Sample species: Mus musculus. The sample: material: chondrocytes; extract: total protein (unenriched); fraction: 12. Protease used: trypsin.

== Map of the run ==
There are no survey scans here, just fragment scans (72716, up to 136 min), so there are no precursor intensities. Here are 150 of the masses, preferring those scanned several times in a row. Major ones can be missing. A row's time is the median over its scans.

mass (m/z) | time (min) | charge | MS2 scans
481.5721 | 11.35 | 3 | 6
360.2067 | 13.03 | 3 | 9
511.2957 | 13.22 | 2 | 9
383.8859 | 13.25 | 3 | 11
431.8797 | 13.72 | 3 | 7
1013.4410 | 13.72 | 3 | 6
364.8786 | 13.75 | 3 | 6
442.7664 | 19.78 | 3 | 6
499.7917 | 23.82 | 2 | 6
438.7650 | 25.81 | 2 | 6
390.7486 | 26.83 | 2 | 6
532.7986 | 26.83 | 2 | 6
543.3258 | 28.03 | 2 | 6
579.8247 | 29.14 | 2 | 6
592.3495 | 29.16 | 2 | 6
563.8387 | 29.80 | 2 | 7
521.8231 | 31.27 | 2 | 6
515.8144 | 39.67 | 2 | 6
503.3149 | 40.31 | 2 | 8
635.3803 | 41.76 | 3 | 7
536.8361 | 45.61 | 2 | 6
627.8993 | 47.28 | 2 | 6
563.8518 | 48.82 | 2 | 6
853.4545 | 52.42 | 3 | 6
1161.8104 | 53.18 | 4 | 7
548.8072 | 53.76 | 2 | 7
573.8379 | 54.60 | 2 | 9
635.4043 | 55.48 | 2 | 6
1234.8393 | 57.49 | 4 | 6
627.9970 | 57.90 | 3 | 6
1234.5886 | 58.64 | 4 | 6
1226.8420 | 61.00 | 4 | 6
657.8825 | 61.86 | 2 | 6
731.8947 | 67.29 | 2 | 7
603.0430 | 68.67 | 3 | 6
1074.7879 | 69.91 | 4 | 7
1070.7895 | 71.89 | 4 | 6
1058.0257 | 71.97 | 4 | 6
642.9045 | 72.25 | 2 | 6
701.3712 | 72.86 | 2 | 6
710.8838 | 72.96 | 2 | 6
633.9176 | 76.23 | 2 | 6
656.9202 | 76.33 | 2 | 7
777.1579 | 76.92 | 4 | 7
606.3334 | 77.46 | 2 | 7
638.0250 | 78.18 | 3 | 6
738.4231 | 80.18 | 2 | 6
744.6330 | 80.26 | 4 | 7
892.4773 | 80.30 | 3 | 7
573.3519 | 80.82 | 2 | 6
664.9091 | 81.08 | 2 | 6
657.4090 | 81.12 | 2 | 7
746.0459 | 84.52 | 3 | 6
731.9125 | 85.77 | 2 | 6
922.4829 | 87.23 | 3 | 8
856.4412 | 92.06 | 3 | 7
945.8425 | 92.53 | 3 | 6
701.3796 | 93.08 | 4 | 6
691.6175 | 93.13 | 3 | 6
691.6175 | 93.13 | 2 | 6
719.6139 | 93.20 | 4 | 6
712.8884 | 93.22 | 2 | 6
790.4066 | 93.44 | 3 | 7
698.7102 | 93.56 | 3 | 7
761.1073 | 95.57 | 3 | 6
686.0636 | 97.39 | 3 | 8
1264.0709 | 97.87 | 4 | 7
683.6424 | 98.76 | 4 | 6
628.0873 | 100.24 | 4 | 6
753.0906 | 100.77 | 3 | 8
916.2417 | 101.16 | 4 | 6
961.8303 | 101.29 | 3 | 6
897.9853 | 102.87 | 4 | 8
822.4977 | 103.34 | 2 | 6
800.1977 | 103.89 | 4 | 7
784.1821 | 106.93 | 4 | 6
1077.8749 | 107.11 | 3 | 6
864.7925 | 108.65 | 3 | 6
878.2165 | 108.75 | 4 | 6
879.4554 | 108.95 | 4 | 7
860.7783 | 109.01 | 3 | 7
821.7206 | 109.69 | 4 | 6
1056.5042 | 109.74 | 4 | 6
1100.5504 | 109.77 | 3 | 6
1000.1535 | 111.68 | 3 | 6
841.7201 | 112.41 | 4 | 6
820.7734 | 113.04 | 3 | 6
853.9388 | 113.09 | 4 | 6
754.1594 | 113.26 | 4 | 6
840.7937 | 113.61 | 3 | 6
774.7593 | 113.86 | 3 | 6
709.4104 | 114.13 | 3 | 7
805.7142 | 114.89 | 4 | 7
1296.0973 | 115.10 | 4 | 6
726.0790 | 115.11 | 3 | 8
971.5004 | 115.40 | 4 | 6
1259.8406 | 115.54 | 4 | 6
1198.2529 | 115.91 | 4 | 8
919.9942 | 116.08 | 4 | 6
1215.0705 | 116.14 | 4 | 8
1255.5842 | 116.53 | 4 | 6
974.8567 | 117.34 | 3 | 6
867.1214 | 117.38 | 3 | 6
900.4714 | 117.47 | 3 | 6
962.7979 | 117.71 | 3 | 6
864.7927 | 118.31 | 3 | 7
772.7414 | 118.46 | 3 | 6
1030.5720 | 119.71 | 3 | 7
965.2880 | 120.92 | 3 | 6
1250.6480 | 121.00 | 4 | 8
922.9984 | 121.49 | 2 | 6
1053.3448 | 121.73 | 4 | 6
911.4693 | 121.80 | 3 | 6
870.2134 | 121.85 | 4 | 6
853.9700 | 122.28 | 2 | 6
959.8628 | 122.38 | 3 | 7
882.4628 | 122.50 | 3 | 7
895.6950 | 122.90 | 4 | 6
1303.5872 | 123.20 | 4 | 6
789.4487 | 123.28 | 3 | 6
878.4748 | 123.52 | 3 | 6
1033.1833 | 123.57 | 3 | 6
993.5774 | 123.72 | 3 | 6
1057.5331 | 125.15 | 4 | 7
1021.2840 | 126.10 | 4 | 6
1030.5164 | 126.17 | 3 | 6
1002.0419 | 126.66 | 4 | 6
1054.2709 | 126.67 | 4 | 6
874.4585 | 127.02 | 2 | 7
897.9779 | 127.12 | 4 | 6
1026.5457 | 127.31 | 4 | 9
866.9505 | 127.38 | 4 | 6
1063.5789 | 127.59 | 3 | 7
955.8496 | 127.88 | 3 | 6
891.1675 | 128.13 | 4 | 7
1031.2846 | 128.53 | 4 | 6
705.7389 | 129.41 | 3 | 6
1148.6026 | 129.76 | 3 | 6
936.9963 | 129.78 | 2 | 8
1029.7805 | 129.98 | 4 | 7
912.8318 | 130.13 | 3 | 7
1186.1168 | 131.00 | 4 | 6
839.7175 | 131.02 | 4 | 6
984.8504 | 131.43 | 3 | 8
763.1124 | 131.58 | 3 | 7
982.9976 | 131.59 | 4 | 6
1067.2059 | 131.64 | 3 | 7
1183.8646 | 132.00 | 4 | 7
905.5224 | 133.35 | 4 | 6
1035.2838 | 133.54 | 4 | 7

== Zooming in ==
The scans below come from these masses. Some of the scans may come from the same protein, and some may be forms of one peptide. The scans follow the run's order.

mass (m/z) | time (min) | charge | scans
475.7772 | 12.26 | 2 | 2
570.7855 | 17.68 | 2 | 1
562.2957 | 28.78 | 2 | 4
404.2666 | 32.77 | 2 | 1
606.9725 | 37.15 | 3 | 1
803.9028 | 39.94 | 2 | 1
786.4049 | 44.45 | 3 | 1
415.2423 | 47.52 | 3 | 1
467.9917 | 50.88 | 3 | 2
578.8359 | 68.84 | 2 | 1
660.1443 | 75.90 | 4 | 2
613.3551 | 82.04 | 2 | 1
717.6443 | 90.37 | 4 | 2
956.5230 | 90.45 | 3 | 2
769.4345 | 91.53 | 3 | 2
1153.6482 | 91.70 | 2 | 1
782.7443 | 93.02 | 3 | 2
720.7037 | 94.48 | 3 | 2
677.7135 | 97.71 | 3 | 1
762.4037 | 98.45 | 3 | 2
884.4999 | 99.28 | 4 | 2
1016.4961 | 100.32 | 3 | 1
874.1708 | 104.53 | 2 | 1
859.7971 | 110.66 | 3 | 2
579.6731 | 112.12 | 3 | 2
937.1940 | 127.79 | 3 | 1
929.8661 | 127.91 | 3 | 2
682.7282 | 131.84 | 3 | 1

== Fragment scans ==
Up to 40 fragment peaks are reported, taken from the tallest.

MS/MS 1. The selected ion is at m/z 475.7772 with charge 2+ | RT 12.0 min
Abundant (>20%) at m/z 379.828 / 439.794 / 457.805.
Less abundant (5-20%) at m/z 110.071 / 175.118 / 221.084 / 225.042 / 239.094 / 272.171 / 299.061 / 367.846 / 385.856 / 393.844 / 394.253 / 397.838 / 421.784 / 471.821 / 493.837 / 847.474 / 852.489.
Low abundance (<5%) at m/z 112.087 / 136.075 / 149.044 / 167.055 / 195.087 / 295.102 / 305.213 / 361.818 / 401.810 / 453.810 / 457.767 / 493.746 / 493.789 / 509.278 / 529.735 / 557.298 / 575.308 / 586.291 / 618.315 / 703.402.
Proposed sequence: no confident match

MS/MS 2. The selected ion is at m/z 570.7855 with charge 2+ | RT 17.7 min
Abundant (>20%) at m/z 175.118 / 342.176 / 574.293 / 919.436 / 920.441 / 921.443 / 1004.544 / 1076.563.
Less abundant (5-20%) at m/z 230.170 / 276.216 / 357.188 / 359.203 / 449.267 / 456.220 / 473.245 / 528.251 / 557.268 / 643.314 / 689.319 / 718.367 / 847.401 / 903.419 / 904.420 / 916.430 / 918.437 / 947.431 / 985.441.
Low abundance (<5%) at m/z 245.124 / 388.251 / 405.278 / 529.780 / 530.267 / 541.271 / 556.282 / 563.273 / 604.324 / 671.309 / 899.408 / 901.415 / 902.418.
Proposed sequence: (tmtpro)-M(ox)N(deam)TNPSR
Estimated confidence: 99%
Source protein: Large ribosomal subunit protein uL13 (Rpl13a, P19253)
Matched peaks: y1 at 175.118; y3 at 359.203; y4 at 473.245; y5 at 574.293; y6 at 689.319; y2-NH3 at 245.124; y3-NH3 at 342.176; y4-NH3 at 456.220; y5-H2O at 556.282; y5-NH3 at 557.268; y6-H2O at 671.309; b3-CH4SO at 604.324; b4-CH4SO at 718.367

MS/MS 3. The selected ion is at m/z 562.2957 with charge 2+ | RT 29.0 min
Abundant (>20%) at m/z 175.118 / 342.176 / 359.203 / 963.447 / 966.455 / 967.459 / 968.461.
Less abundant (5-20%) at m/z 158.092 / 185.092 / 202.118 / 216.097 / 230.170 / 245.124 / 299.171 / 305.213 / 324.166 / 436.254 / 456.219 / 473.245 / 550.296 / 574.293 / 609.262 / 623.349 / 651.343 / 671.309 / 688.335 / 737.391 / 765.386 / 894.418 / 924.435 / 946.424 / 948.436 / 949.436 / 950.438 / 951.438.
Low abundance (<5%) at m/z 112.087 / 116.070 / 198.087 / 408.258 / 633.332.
Against scan 2, the neutral mass is about 16.98 Da lighter. Recurring here: scan 2's y1, y3, y4 and y5.
Proposed sequence: (tmtpro)-MNTNPSR
Estimated confidence: 99%
Source protein: Large ribosomal subunit protein uL13 (Rpl13a, P19253)
Matched peaks: y1 at 175.118; y3 at 359.203; y4 at 473.245; y5 at 574.293; y6 at 688.335; b1 at 436.254; b2 at 550.296; b3 at 651.343; b4 at 765.386; y1-NH3 at 158.092; y2-NH3 at 245.124; y3-NH3 at 342.176; y4-NH3 at 456.219; y6-NH3 at 671.309; b3-H2O at 633.332; a1 at 408.258; a3 at 623.349; a4 at 737.391; imm R-NH3 at 112.087; tag ion at 305.213

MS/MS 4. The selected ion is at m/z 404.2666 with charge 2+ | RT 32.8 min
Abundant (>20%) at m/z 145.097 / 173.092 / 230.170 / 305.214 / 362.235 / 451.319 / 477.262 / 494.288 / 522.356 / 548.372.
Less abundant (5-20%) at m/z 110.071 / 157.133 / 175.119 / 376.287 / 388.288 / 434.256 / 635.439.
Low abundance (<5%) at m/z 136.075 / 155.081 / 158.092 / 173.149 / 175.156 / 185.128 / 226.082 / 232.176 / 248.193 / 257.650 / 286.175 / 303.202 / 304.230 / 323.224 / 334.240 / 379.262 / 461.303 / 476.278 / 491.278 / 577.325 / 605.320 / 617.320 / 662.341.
Proposed sequence: unassigned

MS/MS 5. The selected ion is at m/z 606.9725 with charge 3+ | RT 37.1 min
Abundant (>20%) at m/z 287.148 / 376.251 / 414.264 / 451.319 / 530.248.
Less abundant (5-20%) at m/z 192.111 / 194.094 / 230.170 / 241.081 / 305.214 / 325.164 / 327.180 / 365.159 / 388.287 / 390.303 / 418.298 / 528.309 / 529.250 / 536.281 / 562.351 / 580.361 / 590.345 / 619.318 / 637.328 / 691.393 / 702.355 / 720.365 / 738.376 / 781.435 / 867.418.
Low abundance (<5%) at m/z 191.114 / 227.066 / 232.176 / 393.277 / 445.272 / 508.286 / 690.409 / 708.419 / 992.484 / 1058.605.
Proposed sequence: (tmtpro)-AC(cam)TTEEDQEK(tmtpro)
Estimated confidence: 99%
Source protein: GMP synthase [glutamine-hydrolyzing] (Gmps, Q3THK7)
Matched peaks: y1 at 451.319; y2 at 580.361; y3 at 708.419; b1 at 376.251; b2 at 536.281; b3 at 637.328; b4 at 738.376; b5 at 867.418; y2-H2O at 562.351; y3-H2O at 690.409; y3-NH3 at 691.393; b3-H2O at 619.318; b4-H2O at 720.365; a2 at 508.286; tag ion at 305.214

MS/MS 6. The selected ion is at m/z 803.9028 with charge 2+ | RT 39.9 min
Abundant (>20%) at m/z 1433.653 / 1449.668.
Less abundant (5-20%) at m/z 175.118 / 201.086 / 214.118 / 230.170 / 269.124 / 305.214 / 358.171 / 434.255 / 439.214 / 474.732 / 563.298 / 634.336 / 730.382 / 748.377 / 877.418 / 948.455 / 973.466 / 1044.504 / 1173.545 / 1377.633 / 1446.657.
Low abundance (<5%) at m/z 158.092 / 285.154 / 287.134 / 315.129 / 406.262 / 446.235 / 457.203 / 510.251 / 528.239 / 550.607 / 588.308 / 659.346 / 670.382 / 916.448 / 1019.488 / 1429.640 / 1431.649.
Proposed sequence: (tmtpro)-EEAGGEAAAAAAER
Estimated confidence: 99%
Source protein: AT-rich interactive domain-containing protein 1A (Arid1a, A2BH40)
Matched peaks: y1 at 175.118; y4 at 446.235; y6 at 588.308; y7 at 659.346; y8 at 730.382; y10 at 916.448; y11 at 973.466; y12 at 1044.504; y13 at 1173.545; b1 at 434.255; b2 at 563.298; b3 at 634.336; b5 at 748.377; b6 at 877.418; b7 at 948.455; b8 at 1019.488; y1-NH3 at 158.092; y2-NH3 at 287.134; y3-NH3 at 358.171; a1 at 406.262; int AAA at 214.118; int AAAA at 285.154; int EAGG at 315.129; tag ion at 305.214

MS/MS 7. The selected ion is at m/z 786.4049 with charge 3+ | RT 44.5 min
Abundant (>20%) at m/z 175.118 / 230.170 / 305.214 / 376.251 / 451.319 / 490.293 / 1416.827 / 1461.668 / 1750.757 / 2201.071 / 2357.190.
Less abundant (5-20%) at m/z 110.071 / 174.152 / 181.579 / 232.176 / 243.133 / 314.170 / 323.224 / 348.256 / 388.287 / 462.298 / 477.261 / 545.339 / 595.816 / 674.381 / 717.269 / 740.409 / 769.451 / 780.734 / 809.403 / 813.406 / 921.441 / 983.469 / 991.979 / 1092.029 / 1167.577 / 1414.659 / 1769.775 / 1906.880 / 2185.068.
Proposed sequence: (tmtpro)-ANPSC(cam)SIRPGTGDSSDK(tmtpro)
Estimated confidence: 90%
Source protein: Zinc finger protein 385B (Znf385b, Q8BXJ8)
Matched peaks: y1 at 451.319; y4 at 740.409; y9 at 1167.577; b1 at 376.251; b2 at 490.293; b4 at 674.381; b6 at 921.441; b8(2+) at 595.816; b13(2+) at 809.403; b16 at 1906.880; a1 at 348.256; a2 at 462.298; prec-NH3(3+) at 780.734; prec at 2357.190; tag ion at 305.214

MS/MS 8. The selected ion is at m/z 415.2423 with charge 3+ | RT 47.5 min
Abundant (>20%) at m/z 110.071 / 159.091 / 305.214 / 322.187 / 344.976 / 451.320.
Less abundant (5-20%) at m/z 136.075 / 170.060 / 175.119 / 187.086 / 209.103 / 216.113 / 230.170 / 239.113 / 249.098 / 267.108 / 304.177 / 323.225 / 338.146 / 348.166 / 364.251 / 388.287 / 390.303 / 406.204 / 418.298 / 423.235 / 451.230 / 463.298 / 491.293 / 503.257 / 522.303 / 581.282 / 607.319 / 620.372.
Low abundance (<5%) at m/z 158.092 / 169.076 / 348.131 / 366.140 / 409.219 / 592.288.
Proposed sequence: LAHEVGWK(tmtpro)
Estimated confidence: 95%
Source protein: Large ribosomal subunit protein uL13 (Rpl13a, P19253)
Matched peaks: y1 at 451.320; b3 at 322.187; b4 at 451.230; b6 at 607.319; y2-NH3 at 620.372; b3-H2O at 304.177; a4 at 423.235; int AH at 209.103; int HE-CO at 239.113; int HE-H2O at 249.098; int HE at 267.108; int AHE at 338.146; imm H at 110.071; imm W at 159.091; tag ion at 305.214

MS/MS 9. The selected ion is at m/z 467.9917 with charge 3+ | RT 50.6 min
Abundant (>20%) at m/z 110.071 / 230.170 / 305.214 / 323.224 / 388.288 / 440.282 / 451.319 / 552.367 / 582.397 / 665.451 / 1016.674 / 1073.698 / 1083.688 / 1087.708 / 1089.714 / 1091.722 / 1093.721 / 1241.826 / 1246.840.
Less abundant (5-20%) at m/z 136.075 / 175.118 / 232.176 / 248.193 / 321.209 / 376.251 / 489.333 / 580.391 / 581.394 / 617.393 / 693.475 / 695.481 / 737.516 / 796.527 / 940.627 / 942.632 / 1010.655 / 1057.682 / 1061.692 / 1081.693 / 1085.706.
Proposed sequence: unidentified

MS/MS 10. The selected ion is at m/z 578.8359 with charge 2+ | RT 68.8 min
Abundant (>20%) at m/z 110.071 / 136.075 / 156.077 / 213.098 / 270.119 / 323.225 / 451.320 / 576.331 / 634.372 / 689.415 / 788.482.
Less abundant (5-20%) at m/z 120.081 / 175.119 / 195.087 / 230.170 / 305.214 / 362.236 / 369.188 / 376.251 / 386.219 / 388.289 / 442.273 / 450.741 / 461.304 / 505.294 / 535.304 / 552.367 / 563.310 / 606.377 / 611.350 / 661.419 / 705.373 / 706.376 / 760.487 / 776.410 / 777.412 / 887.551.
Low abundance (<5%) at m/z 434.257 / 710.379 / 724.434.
Proposed sequence: (tmtpro)-GVDIVVGGH
Estimated confidence: 99%
Source protein: 5'-nucleotidase (Nt5e, Q61503)
Matched peaks: y1 at 156.077; y2 at 213.098; y3 at 270.119; y4 at 369.188; b1 at 362.236; b2 at 461.304; b3 at 576.331; b4 at 689.415; b5 at 788.482; b6 at 887.551; y2-H2O at 195.087; a4 at 661.419; a5 at 760.487; imm H at 110.071; tag ion at 305.214

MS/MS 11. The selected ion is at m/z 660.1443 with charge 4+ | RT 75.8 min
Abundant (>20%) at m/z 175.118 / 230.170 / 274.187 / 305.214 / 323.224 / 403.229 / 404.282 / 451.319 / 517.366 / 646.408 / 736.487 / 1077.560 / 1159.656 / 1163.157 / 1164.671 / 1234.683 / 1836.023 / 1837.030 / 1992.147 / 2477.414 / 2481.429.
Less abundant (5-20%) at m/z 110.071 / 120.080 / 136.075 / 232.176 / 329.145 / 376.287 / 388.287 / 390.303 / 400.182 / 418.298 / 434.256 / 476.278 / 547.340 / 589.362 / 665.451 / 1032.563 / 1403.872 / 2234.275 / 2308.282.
Proposed sequence: (tmtpro)-VIEPLK(tmtpro)DFHK(tmtpro)DEVR
Estimated confidence: 99%
Source protein: GMP synthase [glutamine-hydrolyzing] (Gmps, Q3THK7)
Matched peaks: y1 at 175.118; y2 at 274.187; y3 at 403.229; y7 at 1234.683; y11 at 1992.147; y13 at 2234.275; b1 at 404.282; b2 at 517.366; b3 at 646.408; b7 at 1403.872; a1 at 376.287; imm H at 110.071; imm F at 120.080; tag ion at 305.214

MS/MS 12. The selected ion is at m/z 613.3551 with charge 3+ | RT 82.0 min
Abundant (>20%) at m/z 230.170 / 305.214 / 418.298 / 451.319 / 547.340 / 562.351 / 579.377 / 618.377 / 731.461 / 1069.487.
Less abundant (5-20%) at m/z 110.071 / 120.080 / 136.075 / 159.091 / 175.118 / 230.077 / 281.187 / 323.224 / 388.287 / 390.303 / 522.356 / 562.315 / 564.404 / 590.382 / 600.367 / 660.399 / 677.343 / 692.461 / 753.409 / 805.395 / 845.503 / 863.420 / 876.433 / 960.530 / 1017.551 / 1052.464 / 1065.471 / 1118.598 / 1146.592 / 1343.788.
Proposed sequence: (tmtpro)-IEALNDGELQK(tmtpro)
Estimated confidence: 99%
Source protein: Hsc70-interacting protein (St13, Q99L47)
Matched peaks: y1 at 451.319; y2 at 579.377; y3 at 692.461; b1 at 418.298; b2 at 547.340; b3 at 618.377; b4 at 731.461; b5 at 845.503; b6 at 960.530; b7 at 1017.551; b8 at 1146.592; y2-NH3 at 562.351; b3-H2O at 600.367; a1 at 390.303; a3 at 590.382; a8 at 1118.598; int ND at 230.077; tag ion at 305.214

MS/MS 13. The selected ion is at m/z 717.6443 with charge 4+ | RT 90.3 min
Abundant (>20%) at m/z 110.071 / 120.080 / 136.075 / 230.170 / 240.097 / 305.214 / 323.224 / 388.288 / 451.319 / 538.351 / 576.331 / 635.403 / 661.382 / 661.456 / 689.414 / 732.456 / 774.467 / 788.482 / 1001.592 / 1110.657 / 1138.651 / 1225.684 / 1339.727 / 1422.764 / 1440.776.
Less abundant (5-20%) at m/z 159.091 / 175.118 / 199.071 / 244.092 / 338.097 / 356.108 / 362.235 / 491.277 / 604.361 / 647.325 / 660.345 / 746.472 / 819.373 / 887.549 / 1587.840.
Compared with scan 10, the neutral mass is about 1710.89 Da heavier. Recurring here: scan 10's b1, b3, b4, b5 and b6.
Proposed sequence: (tmtpro)-GVDIVVGGHSNTFLYTGNPPSK(tmtpro)
Estimated confidence: 99%
Source protein: 5'-nucleotidase (Nt5e, Q61503)
Matched peaks: y1 at 451.319; y2 at 538.351; y3 at 635.403; y4 at 732.456; b1 at 362.235; b3 at 576.331; b4 at 689.414; b5 at 788.482; b6 at 887.549; b8 at 1001.592; b9 at 1138.651; b10 at 1225.684; b11 at 1339.727; b12 at 1440.776; b13 at 1587.840; b12-H2O at 1422.764; a9 at 1110.657; imm H at 110.071; imm F at 120.080; imm Y at 136.075; tag ion at 305.214

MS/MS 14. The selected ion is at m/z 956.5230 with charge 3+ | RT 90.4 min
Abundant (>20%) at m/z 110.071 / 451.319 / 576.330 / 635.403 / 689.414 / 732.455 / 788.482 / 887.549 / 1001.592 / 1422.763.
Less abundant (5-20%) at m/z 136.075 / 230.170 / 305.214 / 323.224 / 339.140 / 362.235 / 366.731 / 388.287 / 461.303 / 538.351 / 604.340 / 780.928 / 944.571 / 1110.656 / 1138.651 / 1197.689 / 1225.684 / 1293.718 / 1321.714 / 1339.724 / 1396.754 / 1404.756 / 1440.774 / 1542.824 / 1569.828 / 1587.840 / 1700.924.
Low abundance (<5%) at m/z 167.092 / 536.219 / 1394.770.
The same neutral mass as scan 13, at another charge and at about the same time. Recurring here: that scan's b10, b11, b12, b13, y1, y2, y3 and y4.
Proposed sequence: (tmtpro)-GVDIVVGGHSNTFLYTGNPPSK(tmtpro)
Estimated confidence: 99%
Source protein: 5'-nucleotidase (Nt5e, Q61503)
Matched peaks: y1 at 451.319; y2 at 538.351; y3 at 635.403; y4 at 732.455; y4(2+) at 366.731; b1 at 362.235; b2 at 461.303; b3 at 576.330; b4 at 689.414; b5 at 788.482; b6 at 887.549; b7 at 944.571; b8 at 1001.592; b9 at 1138.651; b10 at 1225.684; b11 at 1339.724; b12 at 1440.774; b13 at 1587.840; b14 at 1700.924; b10-H2O(2+) at 604.340; b11-H2O at 1321.714; b12-H2O at 1422.763; b13-H2O at 1569.828; a9 at 1110.656; a10 at 1197.689; int HSN at 339.140; imm H at 110.071; imm Y at 136.075; tag ion at 305.214

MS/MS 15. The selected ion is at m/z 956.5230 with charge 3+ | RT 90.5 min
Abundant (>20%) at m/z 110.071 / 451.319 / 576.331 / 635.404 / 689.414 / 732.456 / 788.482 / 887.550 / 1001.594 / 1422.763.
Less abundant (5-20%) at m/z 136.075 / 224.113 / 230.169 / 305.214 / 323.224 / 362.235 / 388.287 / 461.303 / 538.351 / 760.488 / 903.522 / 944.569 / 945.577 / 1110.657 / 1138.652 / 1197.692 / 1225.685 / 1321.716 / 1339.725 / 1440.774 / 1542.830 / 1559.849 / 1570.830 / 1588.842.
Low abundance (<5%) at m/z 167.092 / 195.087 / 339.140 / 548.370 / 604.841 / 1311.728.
Same precursor as scan 14 and at about the same time. Shared peaks include scan 14's b9, b10, b11, b12, y1, y2, y3 and y4.
Proposed sequence: (tmtpro)-GVDIVVGGHSNTFLYTGNPPSK(tmtpro)
Estimated confidence: 99%
Source protein: 5'-nucleotidase (Nt5e, Q61503)
Matched peaks: y1 at 451.319; y2 at 538.351; y3 at 635.404; y4 at 732.456; y6 at 903.522; b1 at 362.235; b2 at 461.303; b3 at 576.331; b4 at 689.414; b5 at 788.482; b6 at 887.550; b7 at 944.569; b8 at 1001.594; b9 at 1138.652; b10 at 1225.685; b11 at 1339.725; b12 at 1440.774; b11-H2O at 1321.716; b12-H2O at 1422.763; a5 at 760.488; a9 at 1110.657; a10 at 1197.692; a11 at 1311.728; int GH-CO at 167.092; int GH at 195.087; int HSN at 339.140; imm H at 110.071; imm Y at 136.075; tag ion at 305.214

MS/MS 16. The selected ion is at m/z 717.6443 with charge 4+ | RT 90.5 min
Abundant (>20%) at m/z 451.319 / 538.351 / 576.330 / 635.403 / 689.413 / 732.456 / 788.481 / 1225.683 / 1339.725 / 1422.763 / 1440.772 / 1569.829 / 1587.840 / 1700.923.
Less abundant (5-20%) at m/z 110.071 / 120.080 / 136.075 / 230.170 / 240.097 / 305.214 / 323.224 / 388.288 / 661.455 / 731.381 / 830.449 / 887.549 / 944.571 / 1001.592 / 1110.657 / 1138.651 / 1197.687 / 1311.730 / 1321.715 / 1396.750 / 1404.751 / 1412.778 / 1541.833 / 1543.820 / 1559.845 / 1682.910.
Same precursor as scan 13 and at about the same time. Recurring here: scan 13's b10, b11, b12, b13, y1, y2, y3 and y4.
Proposed sequence: (tmtpro)-GVDIVVGGHSNTFLYTGNPPSK(tmtpro)
Estimated confidence: 99%
Source protein: 5'-nucleotidase (Nt5e, Q61503)
Matched peaks: y1 at 451.319; y2 at 538.351; y3 at 635.403; y4 at 732.456; b3 at 576.330; b4 at 689.413; b5 at 788.481; b6 at 887.549; b7 at 944.571; b8 at 1001.592; b9 at 1138.651; b10 at 1225.683; b11 at 1339.725; b12 at 1440.772; b13 at 1587.840; b14 at 1700.923; b11-H2O at 1321.715; b12-H2O at 1422.763; b13-H2O at 1569.829; b14-H2O at 1682.910; a9 at 1110.657; a10 at 1197.687; a11 at 1311.730; a12 at 1412.778; a13 at 1559.845; imm H at 110.071; imm F at 120.080; imm Y at 136.075; tag ion at 305.214

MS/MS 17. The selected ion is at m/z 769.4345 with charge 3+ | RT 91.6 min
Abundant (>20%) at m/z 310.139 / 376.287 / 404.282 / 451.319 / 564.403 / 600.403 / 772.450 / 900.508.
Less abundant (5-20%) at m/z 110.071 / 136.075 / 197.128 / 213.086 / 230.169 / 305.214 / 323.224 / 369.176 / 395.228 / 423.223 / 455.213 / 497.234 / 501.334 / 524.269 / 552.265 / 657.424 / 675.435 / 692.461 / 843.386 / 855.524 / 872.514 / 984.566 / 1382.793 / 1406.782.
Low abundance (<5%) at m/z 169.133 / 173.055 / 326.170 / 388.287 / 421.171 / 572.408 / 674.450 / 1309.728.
Proposed sequence: (tmtpro)-VPVGDQPPDIEYQIK(tmtpro)
Estimated confidence: 99%
Source protein: Dynamin-2 (Dnm2, P39054)
Matched peaks: y1 at 451.319; y2 at 564.403; y3 at 692.461; y4 at 855.524; y5 at 984.566; y8 at 1309.728; y9 at 1406.782; b1 at 404.282; b2 at 501.334; b3 at 600.403; b4 at 657.424; b5 at 772.450; b6 at 900.508; y3-H2O at 674.450; y3-NH3 at 675.435; a1 at 376.287; a3 at 572.408; a6 at 872.514; int PV-CO at 169.133; int GD at 173.055; int PV at 197.128; int PD at 213.086; int PPD at 310.139; int PDI at 326.170; int PVGD at 369.176; int EYQ at 421.171; int PPDI at 423.223; int PDIE at 455.213; int PVGDQ at 497.234; int PPDIE at 552.265; imm Y at 136.075; tag ion at 305.214

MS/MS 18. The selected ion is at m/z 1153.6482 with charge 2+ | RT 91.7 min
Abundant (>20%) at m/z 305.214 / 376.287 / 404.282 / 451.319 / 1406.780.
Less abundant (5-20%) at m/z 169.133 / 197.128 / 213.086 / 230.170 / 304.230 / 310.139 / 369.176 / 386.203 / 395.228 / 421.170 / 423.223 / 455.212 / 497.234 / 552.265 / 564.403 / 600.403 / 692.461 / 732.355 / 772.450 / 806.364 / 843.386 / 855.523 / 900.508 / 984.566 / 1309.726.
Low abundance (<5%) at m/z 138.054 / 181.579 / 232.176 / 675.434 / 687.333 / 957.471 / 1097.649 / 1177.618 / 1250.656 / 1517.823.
Same neutral mass as scan 17, at another charge and at about the same time. The peaks in common include scan 17's b6, y1, y2, y3, y4, y5, y8 and y9.
Proposed sequence: (tmtpro)-VPVGDQPPDIEYQIK(tmtpro)
Estimated confidence: 99%
Source protein: Dynamin-2 (Dnm2, P39054)
Matched peaks: y1 at 451.319; y2 at 564.403; y3 at 692.461; y4 at 855.523; y5 at 984.566; y6 at 1097.649; y8 at 1309.726; y9 at 1406.780; b1 at 404.282; b3 at 600.403; b5 at 772.450; b6 at 900.508; y3-NH3 at 675.434; y10-NH3 at 1517.823; a1 at 376.287; int PV-CO at 169.133; int PV at 197.128; int PD at 213.086; int PPD at 310.139; int PVGD at 369.176; int EYQ at 421.170; int PPDI at 423.223; int PDIE at 455.212; int PVGDQ at 497.234; int PPDIE at 552.265; tag ion at 305.214

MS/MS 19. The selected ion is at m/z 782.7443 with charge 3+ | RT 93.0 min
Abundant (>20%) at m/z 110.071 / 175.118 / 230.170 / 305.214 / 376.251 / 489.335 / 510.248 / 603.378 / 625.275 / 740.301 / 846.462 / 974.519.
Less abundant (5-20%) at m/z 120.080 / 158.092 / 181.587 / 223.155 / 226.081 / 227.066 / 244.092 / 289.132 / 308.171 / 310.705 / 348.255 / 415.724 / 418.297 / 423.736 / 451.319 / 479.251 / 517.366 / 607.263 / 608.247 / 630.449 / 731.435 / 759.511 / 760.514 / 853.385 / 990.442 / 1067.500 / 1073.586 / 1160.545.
Proposed sequence: (tmtpro)-ALNQDQVIAVHIDN(deam)GFMR
Estimated confidence: 99%
Source protein: GMP synthase [glutamine-hydrolyzing] (Gmps, Q3THK7)
Matched peaks: y1 at 175.118; y4 at 510.248; y5 at 625.275; y6 at 740.301; y7 at 853.385; y8 at 990.442; y10 at 1160.545; b1 at 376.251; b2 at 489.335; b3 at 603.378; b4 at 731.435; b5 at 846.462; b6 at 974.519; b7 at 1073.586; y1-NH3 at 158.092; y2-NH3 at 289.132; y5-NH3 at 608.247; a1 at 348.255; int QD at 244.092; int AVH at 308.171; imm H at 110.071; imm F at 120.080; tag ion at 305.214

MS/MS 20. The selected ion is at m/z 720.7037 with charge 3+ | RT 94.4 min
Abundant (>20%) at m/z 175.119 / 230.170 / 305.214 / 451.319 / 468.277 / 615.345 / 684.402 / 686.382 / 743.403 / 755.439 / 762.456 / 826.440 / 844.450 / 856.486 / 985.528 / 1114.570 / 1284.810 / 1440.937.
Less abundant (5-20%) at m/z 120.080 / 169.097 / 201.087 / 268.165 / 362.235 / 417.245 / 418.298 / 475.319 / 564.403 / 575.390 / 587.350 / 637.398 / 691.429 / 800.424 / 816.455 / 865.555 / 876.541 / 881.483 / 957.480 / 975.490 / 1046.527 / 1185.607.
Proposed sequence: (tmtpro)-YFAGTMAEETAPAVLER
Estimated confidence: 99%
Source protein: Regucalcin (Rgn, Q64374)
Matched peaks: y1 at 175.119; y3 at 417.245; y5 at 587.350; y6 at 684.402; y7 at 755.439; y8 at 856.486; y9 at 985.528; y10 at 1114.570; y11 at 1185.607; b1 at 468.277; b2 at 615.345; b3 at 686.382; b4 at 743.403; b5 at 844.450; b6 at 975.490; b7 at 1046.527; b5-H2O at 826.440; b6-H2O at 957.480; a5 at 816.455; int AP at 169.097; int AE at 201.087; int PAV at 268.165; imm F at 120.080; tag ion at 305.214

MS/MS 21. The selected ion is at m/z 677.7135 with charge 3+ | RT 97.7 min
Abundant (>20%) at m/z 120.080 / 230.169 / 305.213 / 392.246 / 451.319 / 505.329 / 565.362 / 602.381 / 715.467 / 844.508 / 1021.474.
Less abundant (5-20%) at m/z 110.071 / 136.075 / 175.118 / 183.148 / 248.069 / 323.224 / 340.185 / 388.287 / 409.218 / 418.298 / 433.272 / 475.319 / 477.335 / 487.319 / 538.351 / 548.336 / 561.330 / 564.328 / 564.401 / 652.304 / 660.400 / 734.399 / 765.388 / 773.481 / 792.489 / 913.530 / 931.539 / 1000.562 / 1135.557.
Proposed sequence: (tmtpro)-SIPLESC(cam)FNINK(tmtpro) via the M+1 peak
Estimated confidence: 99%
Source protein: Insulin receptor substrate 1 (Irs1, P35569)
Matched peaks: y1 at 451.319; y2 at 565.362; y4 at 792.489; b1 at 392.246; b2 at 505.329; b3 at 602.381; b4 at 715.467; b5 at 844.508; b6 at 931.539; y2-NH3 at 548.336; b2-H2O at 487.319; b6-H2O at 913.530; a2 at 477.335; int SC(cam) at 248.069; int PLE at 340.185; imm F at 120.080; tag ion at 305.213

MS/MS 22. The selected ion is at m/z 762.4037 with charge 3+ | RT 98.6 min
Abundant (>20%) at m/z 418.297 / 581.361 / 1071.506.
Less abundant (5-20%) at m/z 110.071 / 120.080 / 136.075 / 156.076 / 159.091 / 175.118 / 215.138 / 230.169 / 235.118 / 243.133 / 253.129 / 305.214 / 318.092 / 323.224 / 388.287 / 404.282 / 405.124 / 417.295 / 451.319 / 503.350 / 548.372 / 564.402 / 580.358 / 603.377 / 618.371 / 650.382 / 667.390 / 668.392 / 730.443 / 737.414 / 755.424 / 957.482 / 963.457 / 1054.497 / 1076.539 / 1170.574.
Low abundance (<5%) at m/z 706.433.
Proposed sequence: (tmtpro)-VVDDDDLVDQHLISELR
Estimated confidence: 90%
Source protein: Coiled-coil domain-containing protein 80 (Ccdc80, Q8R2G6)
Matched peaks: y1 at 175.118; y6 at 730.443; b1 at 404.282; b2 at 503.350; b3 at 618.371; b6 at 963.457; b7 at 1076.539; imm H at 110.071; tag ion at 305.214

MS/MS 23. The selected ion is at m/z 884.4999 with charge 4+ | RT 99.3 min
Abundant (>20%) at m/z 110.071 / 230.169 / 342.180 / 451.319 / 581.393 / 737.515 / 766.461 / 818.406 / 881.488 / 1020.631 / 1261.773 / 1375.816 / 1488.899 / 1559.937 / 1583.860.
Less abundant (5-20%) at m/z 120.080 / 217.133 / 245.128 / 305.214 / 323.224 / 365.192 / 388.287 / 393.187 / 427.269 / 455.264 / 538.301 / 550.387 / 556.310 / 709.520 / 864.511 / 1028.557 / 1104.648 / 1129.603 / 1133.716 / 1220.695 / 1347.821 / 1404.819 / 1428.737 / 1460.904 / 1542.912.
Proposed sequence: (tmtpro)-K(tmtpro)PADLQNLAPGTHPPFITFN(deam)SEVK(tmtpro)
Estimated confidence: 99%
Source protein: Chloride intracellular channel protein 4 (Clic4, Q9QYB1)
Matched peaks: y1 at 451.319; y2 at 550.387; y4 at 766.461; y5 at 881.488; y6 at 1028.557; y7 at 1129.603; y11 at 1583.860; b1 at 737.515; b4 at 1020.631; b5 at 1133.716; b6 at 1261.773; b7 at 1375.816; b8 at 1488.899; b9 at 1559.937; b9-NH3 at 1542.912; a1 at 709.520; a7 at 1347.821; a8 at 1460.904; int PF-CO at 217.133; int PF at 245.128; int PPF at 342.180; int PGTH at 393.187; int PPFI at 455.264; int PPFIT at 556.310; imm H at 110.071; imm F at 120.080; tag ion at 305.214

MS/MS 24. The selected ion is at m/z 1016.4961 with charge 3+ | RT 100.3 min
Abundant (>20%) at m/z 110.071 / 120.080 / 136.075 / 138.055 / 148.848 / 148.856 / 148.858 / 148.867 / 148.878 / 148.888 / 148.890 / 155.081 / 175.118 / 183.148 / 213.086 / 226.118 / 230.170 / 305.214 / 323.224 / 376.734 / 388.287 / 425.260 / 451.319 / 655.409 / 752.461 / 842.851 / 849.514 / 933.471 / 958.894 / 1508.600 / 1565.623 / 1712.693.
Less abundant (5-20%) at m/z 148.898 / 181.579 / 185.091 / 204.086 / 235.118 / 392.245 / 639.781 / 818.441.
Proposed sequence: (tmtpro)-RNQDDDDDDDGFFGPALPPGFK(tmtpro) via the M+1 peak
Estimated confidence: 99%
Source protein: GPALPP motifs-containing protein 1 (Gpalpp1, Q69ZC8)
Matched peaks: y1 at 451.319; y3 at 655.409; y4 at 752.461; y4(2+) at 376.734; y5 at 849.514; y5(2+) at 425.260; b4 at 818.441; b5 at 933.471; b8(2+) at 639.781; b10 at 1508.600; b11 at 1565.623; b12 at 1712.693; b14(2+) at 958.894; int GP at 155.081; int GPA at 226.118; imm F at 120.080; tag ion at 305.214

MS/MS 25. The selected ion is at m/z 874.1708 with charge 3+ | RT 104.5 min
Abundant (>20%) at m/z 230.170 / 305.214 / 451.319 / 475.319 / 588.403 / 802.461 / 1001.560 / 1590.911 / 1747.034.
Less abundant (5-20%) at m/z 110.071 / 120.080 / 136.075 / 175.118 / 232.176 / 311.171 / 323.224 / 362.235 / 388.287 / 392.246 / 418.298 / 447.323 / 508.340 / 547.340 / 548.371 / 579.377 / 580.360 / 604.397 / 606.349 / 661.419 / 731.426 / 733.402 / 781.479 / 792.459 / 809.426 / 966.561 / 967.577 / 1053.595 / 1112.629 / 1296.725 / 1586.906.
Proposed sequence: (tmtpro)-LEPSAPVNVGNTAVFLQAGK(tmtpro)
Estimated confidence: 90%
Source protein: MICAL-like protein 2 (Micall2, Q3TN34)
Matched peaks: y1 at 451.319; y2 at 508.340; y3 at 579.377; b1 at 418.298; b2 at 547.340; b4 at 731.426; b5 at 802.461; b8 at 1112.629; int PVN at 311.171; imm F at 120.080; tag ion at 305.214

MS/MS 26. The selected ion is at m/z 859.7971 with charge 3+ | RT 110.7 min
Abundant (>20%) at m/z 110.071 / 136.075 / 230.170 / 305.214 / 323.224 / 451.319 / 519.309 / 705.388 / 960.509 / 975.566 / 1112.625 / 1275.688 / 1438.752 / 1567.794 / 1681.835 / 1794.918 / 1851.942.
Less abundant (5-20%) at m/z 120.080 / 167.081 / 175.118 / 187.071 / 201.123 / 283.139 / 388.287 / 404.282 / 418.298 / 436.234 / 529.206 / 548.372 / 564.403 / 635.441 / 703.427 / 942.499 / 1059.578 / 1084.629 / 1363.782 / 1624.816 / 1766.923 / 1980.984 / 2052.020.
Proposed sequence: ESSLILAVTPANMDLANSDALK(tmtpro)
Estimated confidence: 60%
Source protein: Dynamin-2 (Dnm2, P39054), if the peptide is right
Matched peaks: y1 at 451.319; y2 at 564.403; y3 at 635.441; tag ion at 305.214

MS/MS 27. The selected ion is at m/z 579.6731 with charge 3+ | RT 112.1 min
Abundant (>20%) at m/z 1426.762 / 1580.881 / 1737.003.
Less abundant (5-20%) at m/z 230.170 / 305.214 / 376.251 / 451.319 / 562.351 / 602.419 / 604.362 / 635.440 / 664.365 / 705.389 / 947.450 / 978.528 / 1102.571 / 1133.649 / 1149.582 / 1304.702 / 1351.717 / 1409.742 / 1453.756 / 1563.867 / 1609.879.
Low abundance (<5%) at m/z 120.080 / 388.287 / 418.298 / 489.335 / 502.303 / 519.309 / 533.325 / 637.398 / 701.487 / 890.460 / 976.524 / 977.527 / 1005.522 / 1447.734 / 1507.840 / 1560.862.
Proposed sequence: (tmtpro)-AIDLFTDAIK(tmtpro) plus a sodium ion in place of a proton (+21.982 Da), site not determined
Estimated confidence: 90%
Source protein: Hsc70-interacting protein (St13, Q99L47)
Matched peaks: y1 at 451.319; y3 at 635.440; y7 at 1133.649; b1 at 376.251; b2 at 489.335; b3 at 604.362; b7 at 1102.571; prec at 1737.003; imm F at 120.080; tag ion at 305.214

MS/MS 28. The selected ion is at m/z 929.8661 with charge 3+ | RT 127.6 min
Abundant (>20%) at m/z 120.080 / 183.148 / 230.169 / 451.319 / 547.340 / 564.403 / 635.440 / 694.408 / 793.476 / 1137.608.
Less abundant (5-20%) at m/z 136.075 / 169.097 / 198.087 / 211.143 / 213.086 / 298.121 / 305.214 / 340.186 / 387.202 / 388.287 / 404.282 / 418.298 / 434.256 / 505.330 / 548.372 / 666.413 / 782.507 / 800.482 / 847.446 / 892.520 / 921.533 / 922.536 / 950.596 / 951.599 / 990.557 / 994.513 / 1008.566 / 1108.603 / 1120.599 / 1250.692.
Proposed sequence: (tmtpro)-ELFVQSEIFPLETPAFAIK(tmtpro)
Estimated confidence: 99%
Source protein: GMP synthase [glutamine-hydrolyzing] (Gmps, Q3THK7)
Matched peaks: y1 at 451.319; y2 at 564.403; y3 at 635.440; y4 at 782.507; y6 at 950.596; b1 at 434.256; b2 at 547.340; b3 at 694.408; b4 at 793.476; b5 at 921.533; b6 at 1008.566; b7 at 1137.608; b8 at 1250.692; b6-H2O at 990.557; a3 at 666.413; int PA at 169.097; int PL-CO at 183.148; int PL at 211.143; int PLE at 340.186; int PAFA at 387.202; imm F at 120.080; tag ion at 305.214; y6 iso1 at 951.599

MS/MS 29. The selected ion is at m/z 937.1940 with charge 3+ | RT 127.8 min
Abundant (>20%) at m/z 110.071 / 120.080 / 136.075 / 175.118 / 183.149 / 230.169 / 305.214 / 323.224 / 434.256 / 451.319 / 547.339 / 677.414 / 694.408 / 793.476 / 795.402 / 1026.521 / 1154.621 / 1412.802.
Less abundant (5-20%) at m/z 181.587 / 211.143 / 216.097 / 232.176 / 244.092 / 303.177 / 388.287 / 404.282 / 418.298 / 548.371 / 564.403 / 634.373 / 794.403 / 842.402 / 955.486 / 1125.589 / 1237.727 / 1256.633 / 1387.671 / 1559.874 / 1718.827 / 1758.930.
Compared with scan 28, the neutral mass is about 21.98 Da heavier. The peaks in common include that scan's b1, b2, b3, b4, y1 and y2.
Proposed sequence: (tmtpro)-ELFVQSEIFPLETPAFAIK(tmtpro) with a sodium ion in place of a proton (+21.982 Da) (unlocalised)
Estimated confidence: 90%
Source protein: GMP synthase [glutamine-hydrolyzing] (Gmps, Q3THK7)
Matched peaks: y1 at 451.319; y2 at 564.403; y10 at 1412.802; y11 at 1559.874; b1 at 434.256; b2 at 547.339; b3 at 694.408; b4 at 793.476; b12 at 1758.930; imm F at 120.080; tag ion at 305.214

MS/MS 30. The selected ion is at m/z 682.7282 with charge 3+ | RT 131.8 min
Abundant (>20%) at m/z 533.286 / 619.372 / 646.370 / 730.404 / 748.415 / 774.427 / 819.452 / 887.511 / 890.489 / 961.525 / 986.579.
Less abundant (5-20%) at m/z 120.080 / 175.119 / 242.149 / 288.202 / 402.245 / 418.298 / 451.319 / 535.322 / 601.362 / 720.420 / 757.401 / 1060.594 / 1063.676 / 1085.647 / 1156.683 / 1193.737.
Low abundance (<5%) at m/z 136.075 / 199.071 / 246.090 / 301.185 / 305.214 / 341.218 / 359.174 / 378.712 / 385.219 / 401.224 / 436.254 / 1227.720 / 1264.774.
Proposed sequence: (tmtpro)-LNSEAAAVVLQLMNIR
Estimated confidence: 99%
Source protein: Insulin receptor substrate 1 (Irs1, P35569)
Matched peaks: y1 at 175.119; y2 at 288.202; y3 at 402.245; y4 at 533.286; y5 at 646.370; y6 at 774.427; y7 at 887.511; y8 at 986.579; y9 at 1085.647; y10 at 1156.683; y11 at 1227.720; b1 at 418.298; b3 at 619.372; b4 at 748.415; b5 at 819.452; b6 at 890.489; b7 at 961.525; b8 at 1060.594; y3-NH3 at 385.219; y6-NH3 at 757.401; b3-H2O at 601.362; b4-H2O at 730.404; a4 at 720.420; int LQ at 242.149; int MN at 246.090; int VLQ at 341.218; int LMN at 359.174; tag ion at 305.214

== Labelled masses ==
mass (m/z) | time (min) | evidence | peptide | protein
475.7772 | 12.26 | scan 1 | unknown | -
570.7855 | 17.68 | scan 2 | (tmtpro)-M(ox)N(deam)TNPSR | Rpl13a
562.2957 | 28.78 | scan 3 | (tmtpro)-MNTNPSR | Rpl13a
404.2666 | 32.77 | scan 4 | unknown | -
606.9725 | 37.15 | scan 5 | (tmtpro)-AC(cam)TTEEDQEK(tmtpro) | Gmps
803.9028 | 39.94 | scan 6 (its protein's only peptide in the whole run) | (tmtpro)-EEAGGEAAAAAAER | Arid1a (rests on one peptide)
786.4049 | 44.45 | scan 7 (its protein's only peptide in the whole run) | (tmtpro)-ANPSC(cam)SIRPGTGDSSDK(tmtpro) | Znf385b (rests on one peptide)
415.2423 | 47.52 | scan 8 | LAHEVGWK(tmtpro) | Rpl13a
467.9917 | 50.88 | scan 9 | unknown | -
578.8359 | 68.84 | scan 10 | (tmtpro)-GVDIVVGGH | Nt5e
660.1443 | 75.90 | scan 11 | (tmtpro)-VIEPLK(tmtpro)DFHK(tmtpro)DEVR | Gmps
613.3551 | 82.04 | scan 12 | (tmtpro)-IEALNDGELQK(tmtpro) | St13
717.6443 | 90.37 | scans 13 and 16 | (tmtpro)-GVDIVVGGHSNTFLYTGNPPSK(tmtpro) | Nt5e
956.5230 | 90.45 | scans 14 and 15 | (tmtpro)-GVDIVVGGHSNTFLYTGNPPSK(tmtpro) | Nt5e
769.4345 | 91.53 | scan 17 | (tmtpro)-VPVGDQPPDIEYQIK(tmtpro) | Dnm2
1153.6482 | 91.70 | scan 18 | (tmtpro)-VPVGDQPPDIEYQIK(tmtpro) | Dnm2
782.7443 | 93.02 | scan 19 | (tmtpro)-ALNQDQVIAVHIDN(deam)GFMR | Gmps
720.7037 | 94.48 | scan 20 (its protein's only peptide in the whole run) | (tmtpro)-YFAGTMAEETAPAVLER | Rgn (rests on one peptide)
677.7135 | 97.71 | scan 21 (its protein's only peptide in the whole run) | (tmtpro)-SIPLESC(cam)FNINK(tmtpro) via the M+1 peak | Irs1 (rests on one peptide)
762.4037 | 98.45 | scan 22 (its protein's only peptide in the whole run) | (tmtpro)-VVDDDDLVDQHLISELR | Ccdc80 (rests on one peptide)
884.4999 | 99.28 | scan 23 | (tmtpro)-K(tmtpro)PADLQNLAPGTHPPFITFN(deam)SEVK(tmtpro) | Clic4
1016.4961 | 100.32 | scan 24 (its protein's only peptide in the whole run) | (tmtpro)-RNQDDDDDDDGFFGPALPPGFK(tmtpro) via the M+1 peak | Gpalpp1 (rests on one peptide)
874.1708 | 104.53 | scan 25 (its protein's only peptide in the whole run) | (tmtpro)-LEPSAPVNVGNTAVFLQAGK(tmtpro) | Micall2 (rests on one peptide)
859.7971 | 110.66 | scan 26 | ESSLILAVTPANMDLANSDALK(tmtpro) (uncertain) | Dnm2, if the peptide is right
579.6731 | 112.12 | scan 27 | (tmtpro)-AIDLFTDAIK(tmtpro) and a sodium ion in place of a proton (+21.982 Da), position not fixed by the fragments | St13
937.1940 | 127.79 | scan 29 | (tmtpro)-ELFVQSEIFPLETPAFAIK(tmtpro), carrying a sodium ion in place of a proton (+21.982 Da) at an undetermined site | Gmps
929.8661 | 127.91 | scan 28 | (tmtpro)-ELFVQSEIFPLETPAFAIK(tmtpro) | Gmps
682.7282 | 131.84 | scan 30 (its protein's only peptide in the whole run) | (tmtpro)-LNSEAAAVVLQLMNIR | Irs1 (rests on one peptide)

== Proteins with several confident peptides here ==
- Scans 2, 3 and 8: 2 peptides of Large ribosomal subunit protein uL13 (Rpl13a, P19253). These scans cover residues 62-68 and 141-148 of its 203 residues.
- Scans 5, 11, 19, 28 and 29: 4 peptides of GMP synthase [glutamine-hydrolyzing] (Gmps, Q3THK7). These scans cover residues 47-65, 259-276, 407-420 and 488-497 of its 693 residues.
- Scans 10, 13, 14, 15 and 16: 2 peptides of 5'-nucleotidase (Nt5e, Q61503). These scans cover residues 237-258 of its 576 residues.
- Scans 12 and 27: 2 peptides of Hsc70-interacting protein (St13, Q99L47). These scans cover residues 121-141 of its 371 residues.
- Scans 21 and 30: 2 peptides of Insulin receptor substrate 1 (Irs1, P35569). These scans cover residues 63-74 and 192-207 of its 1233 residues.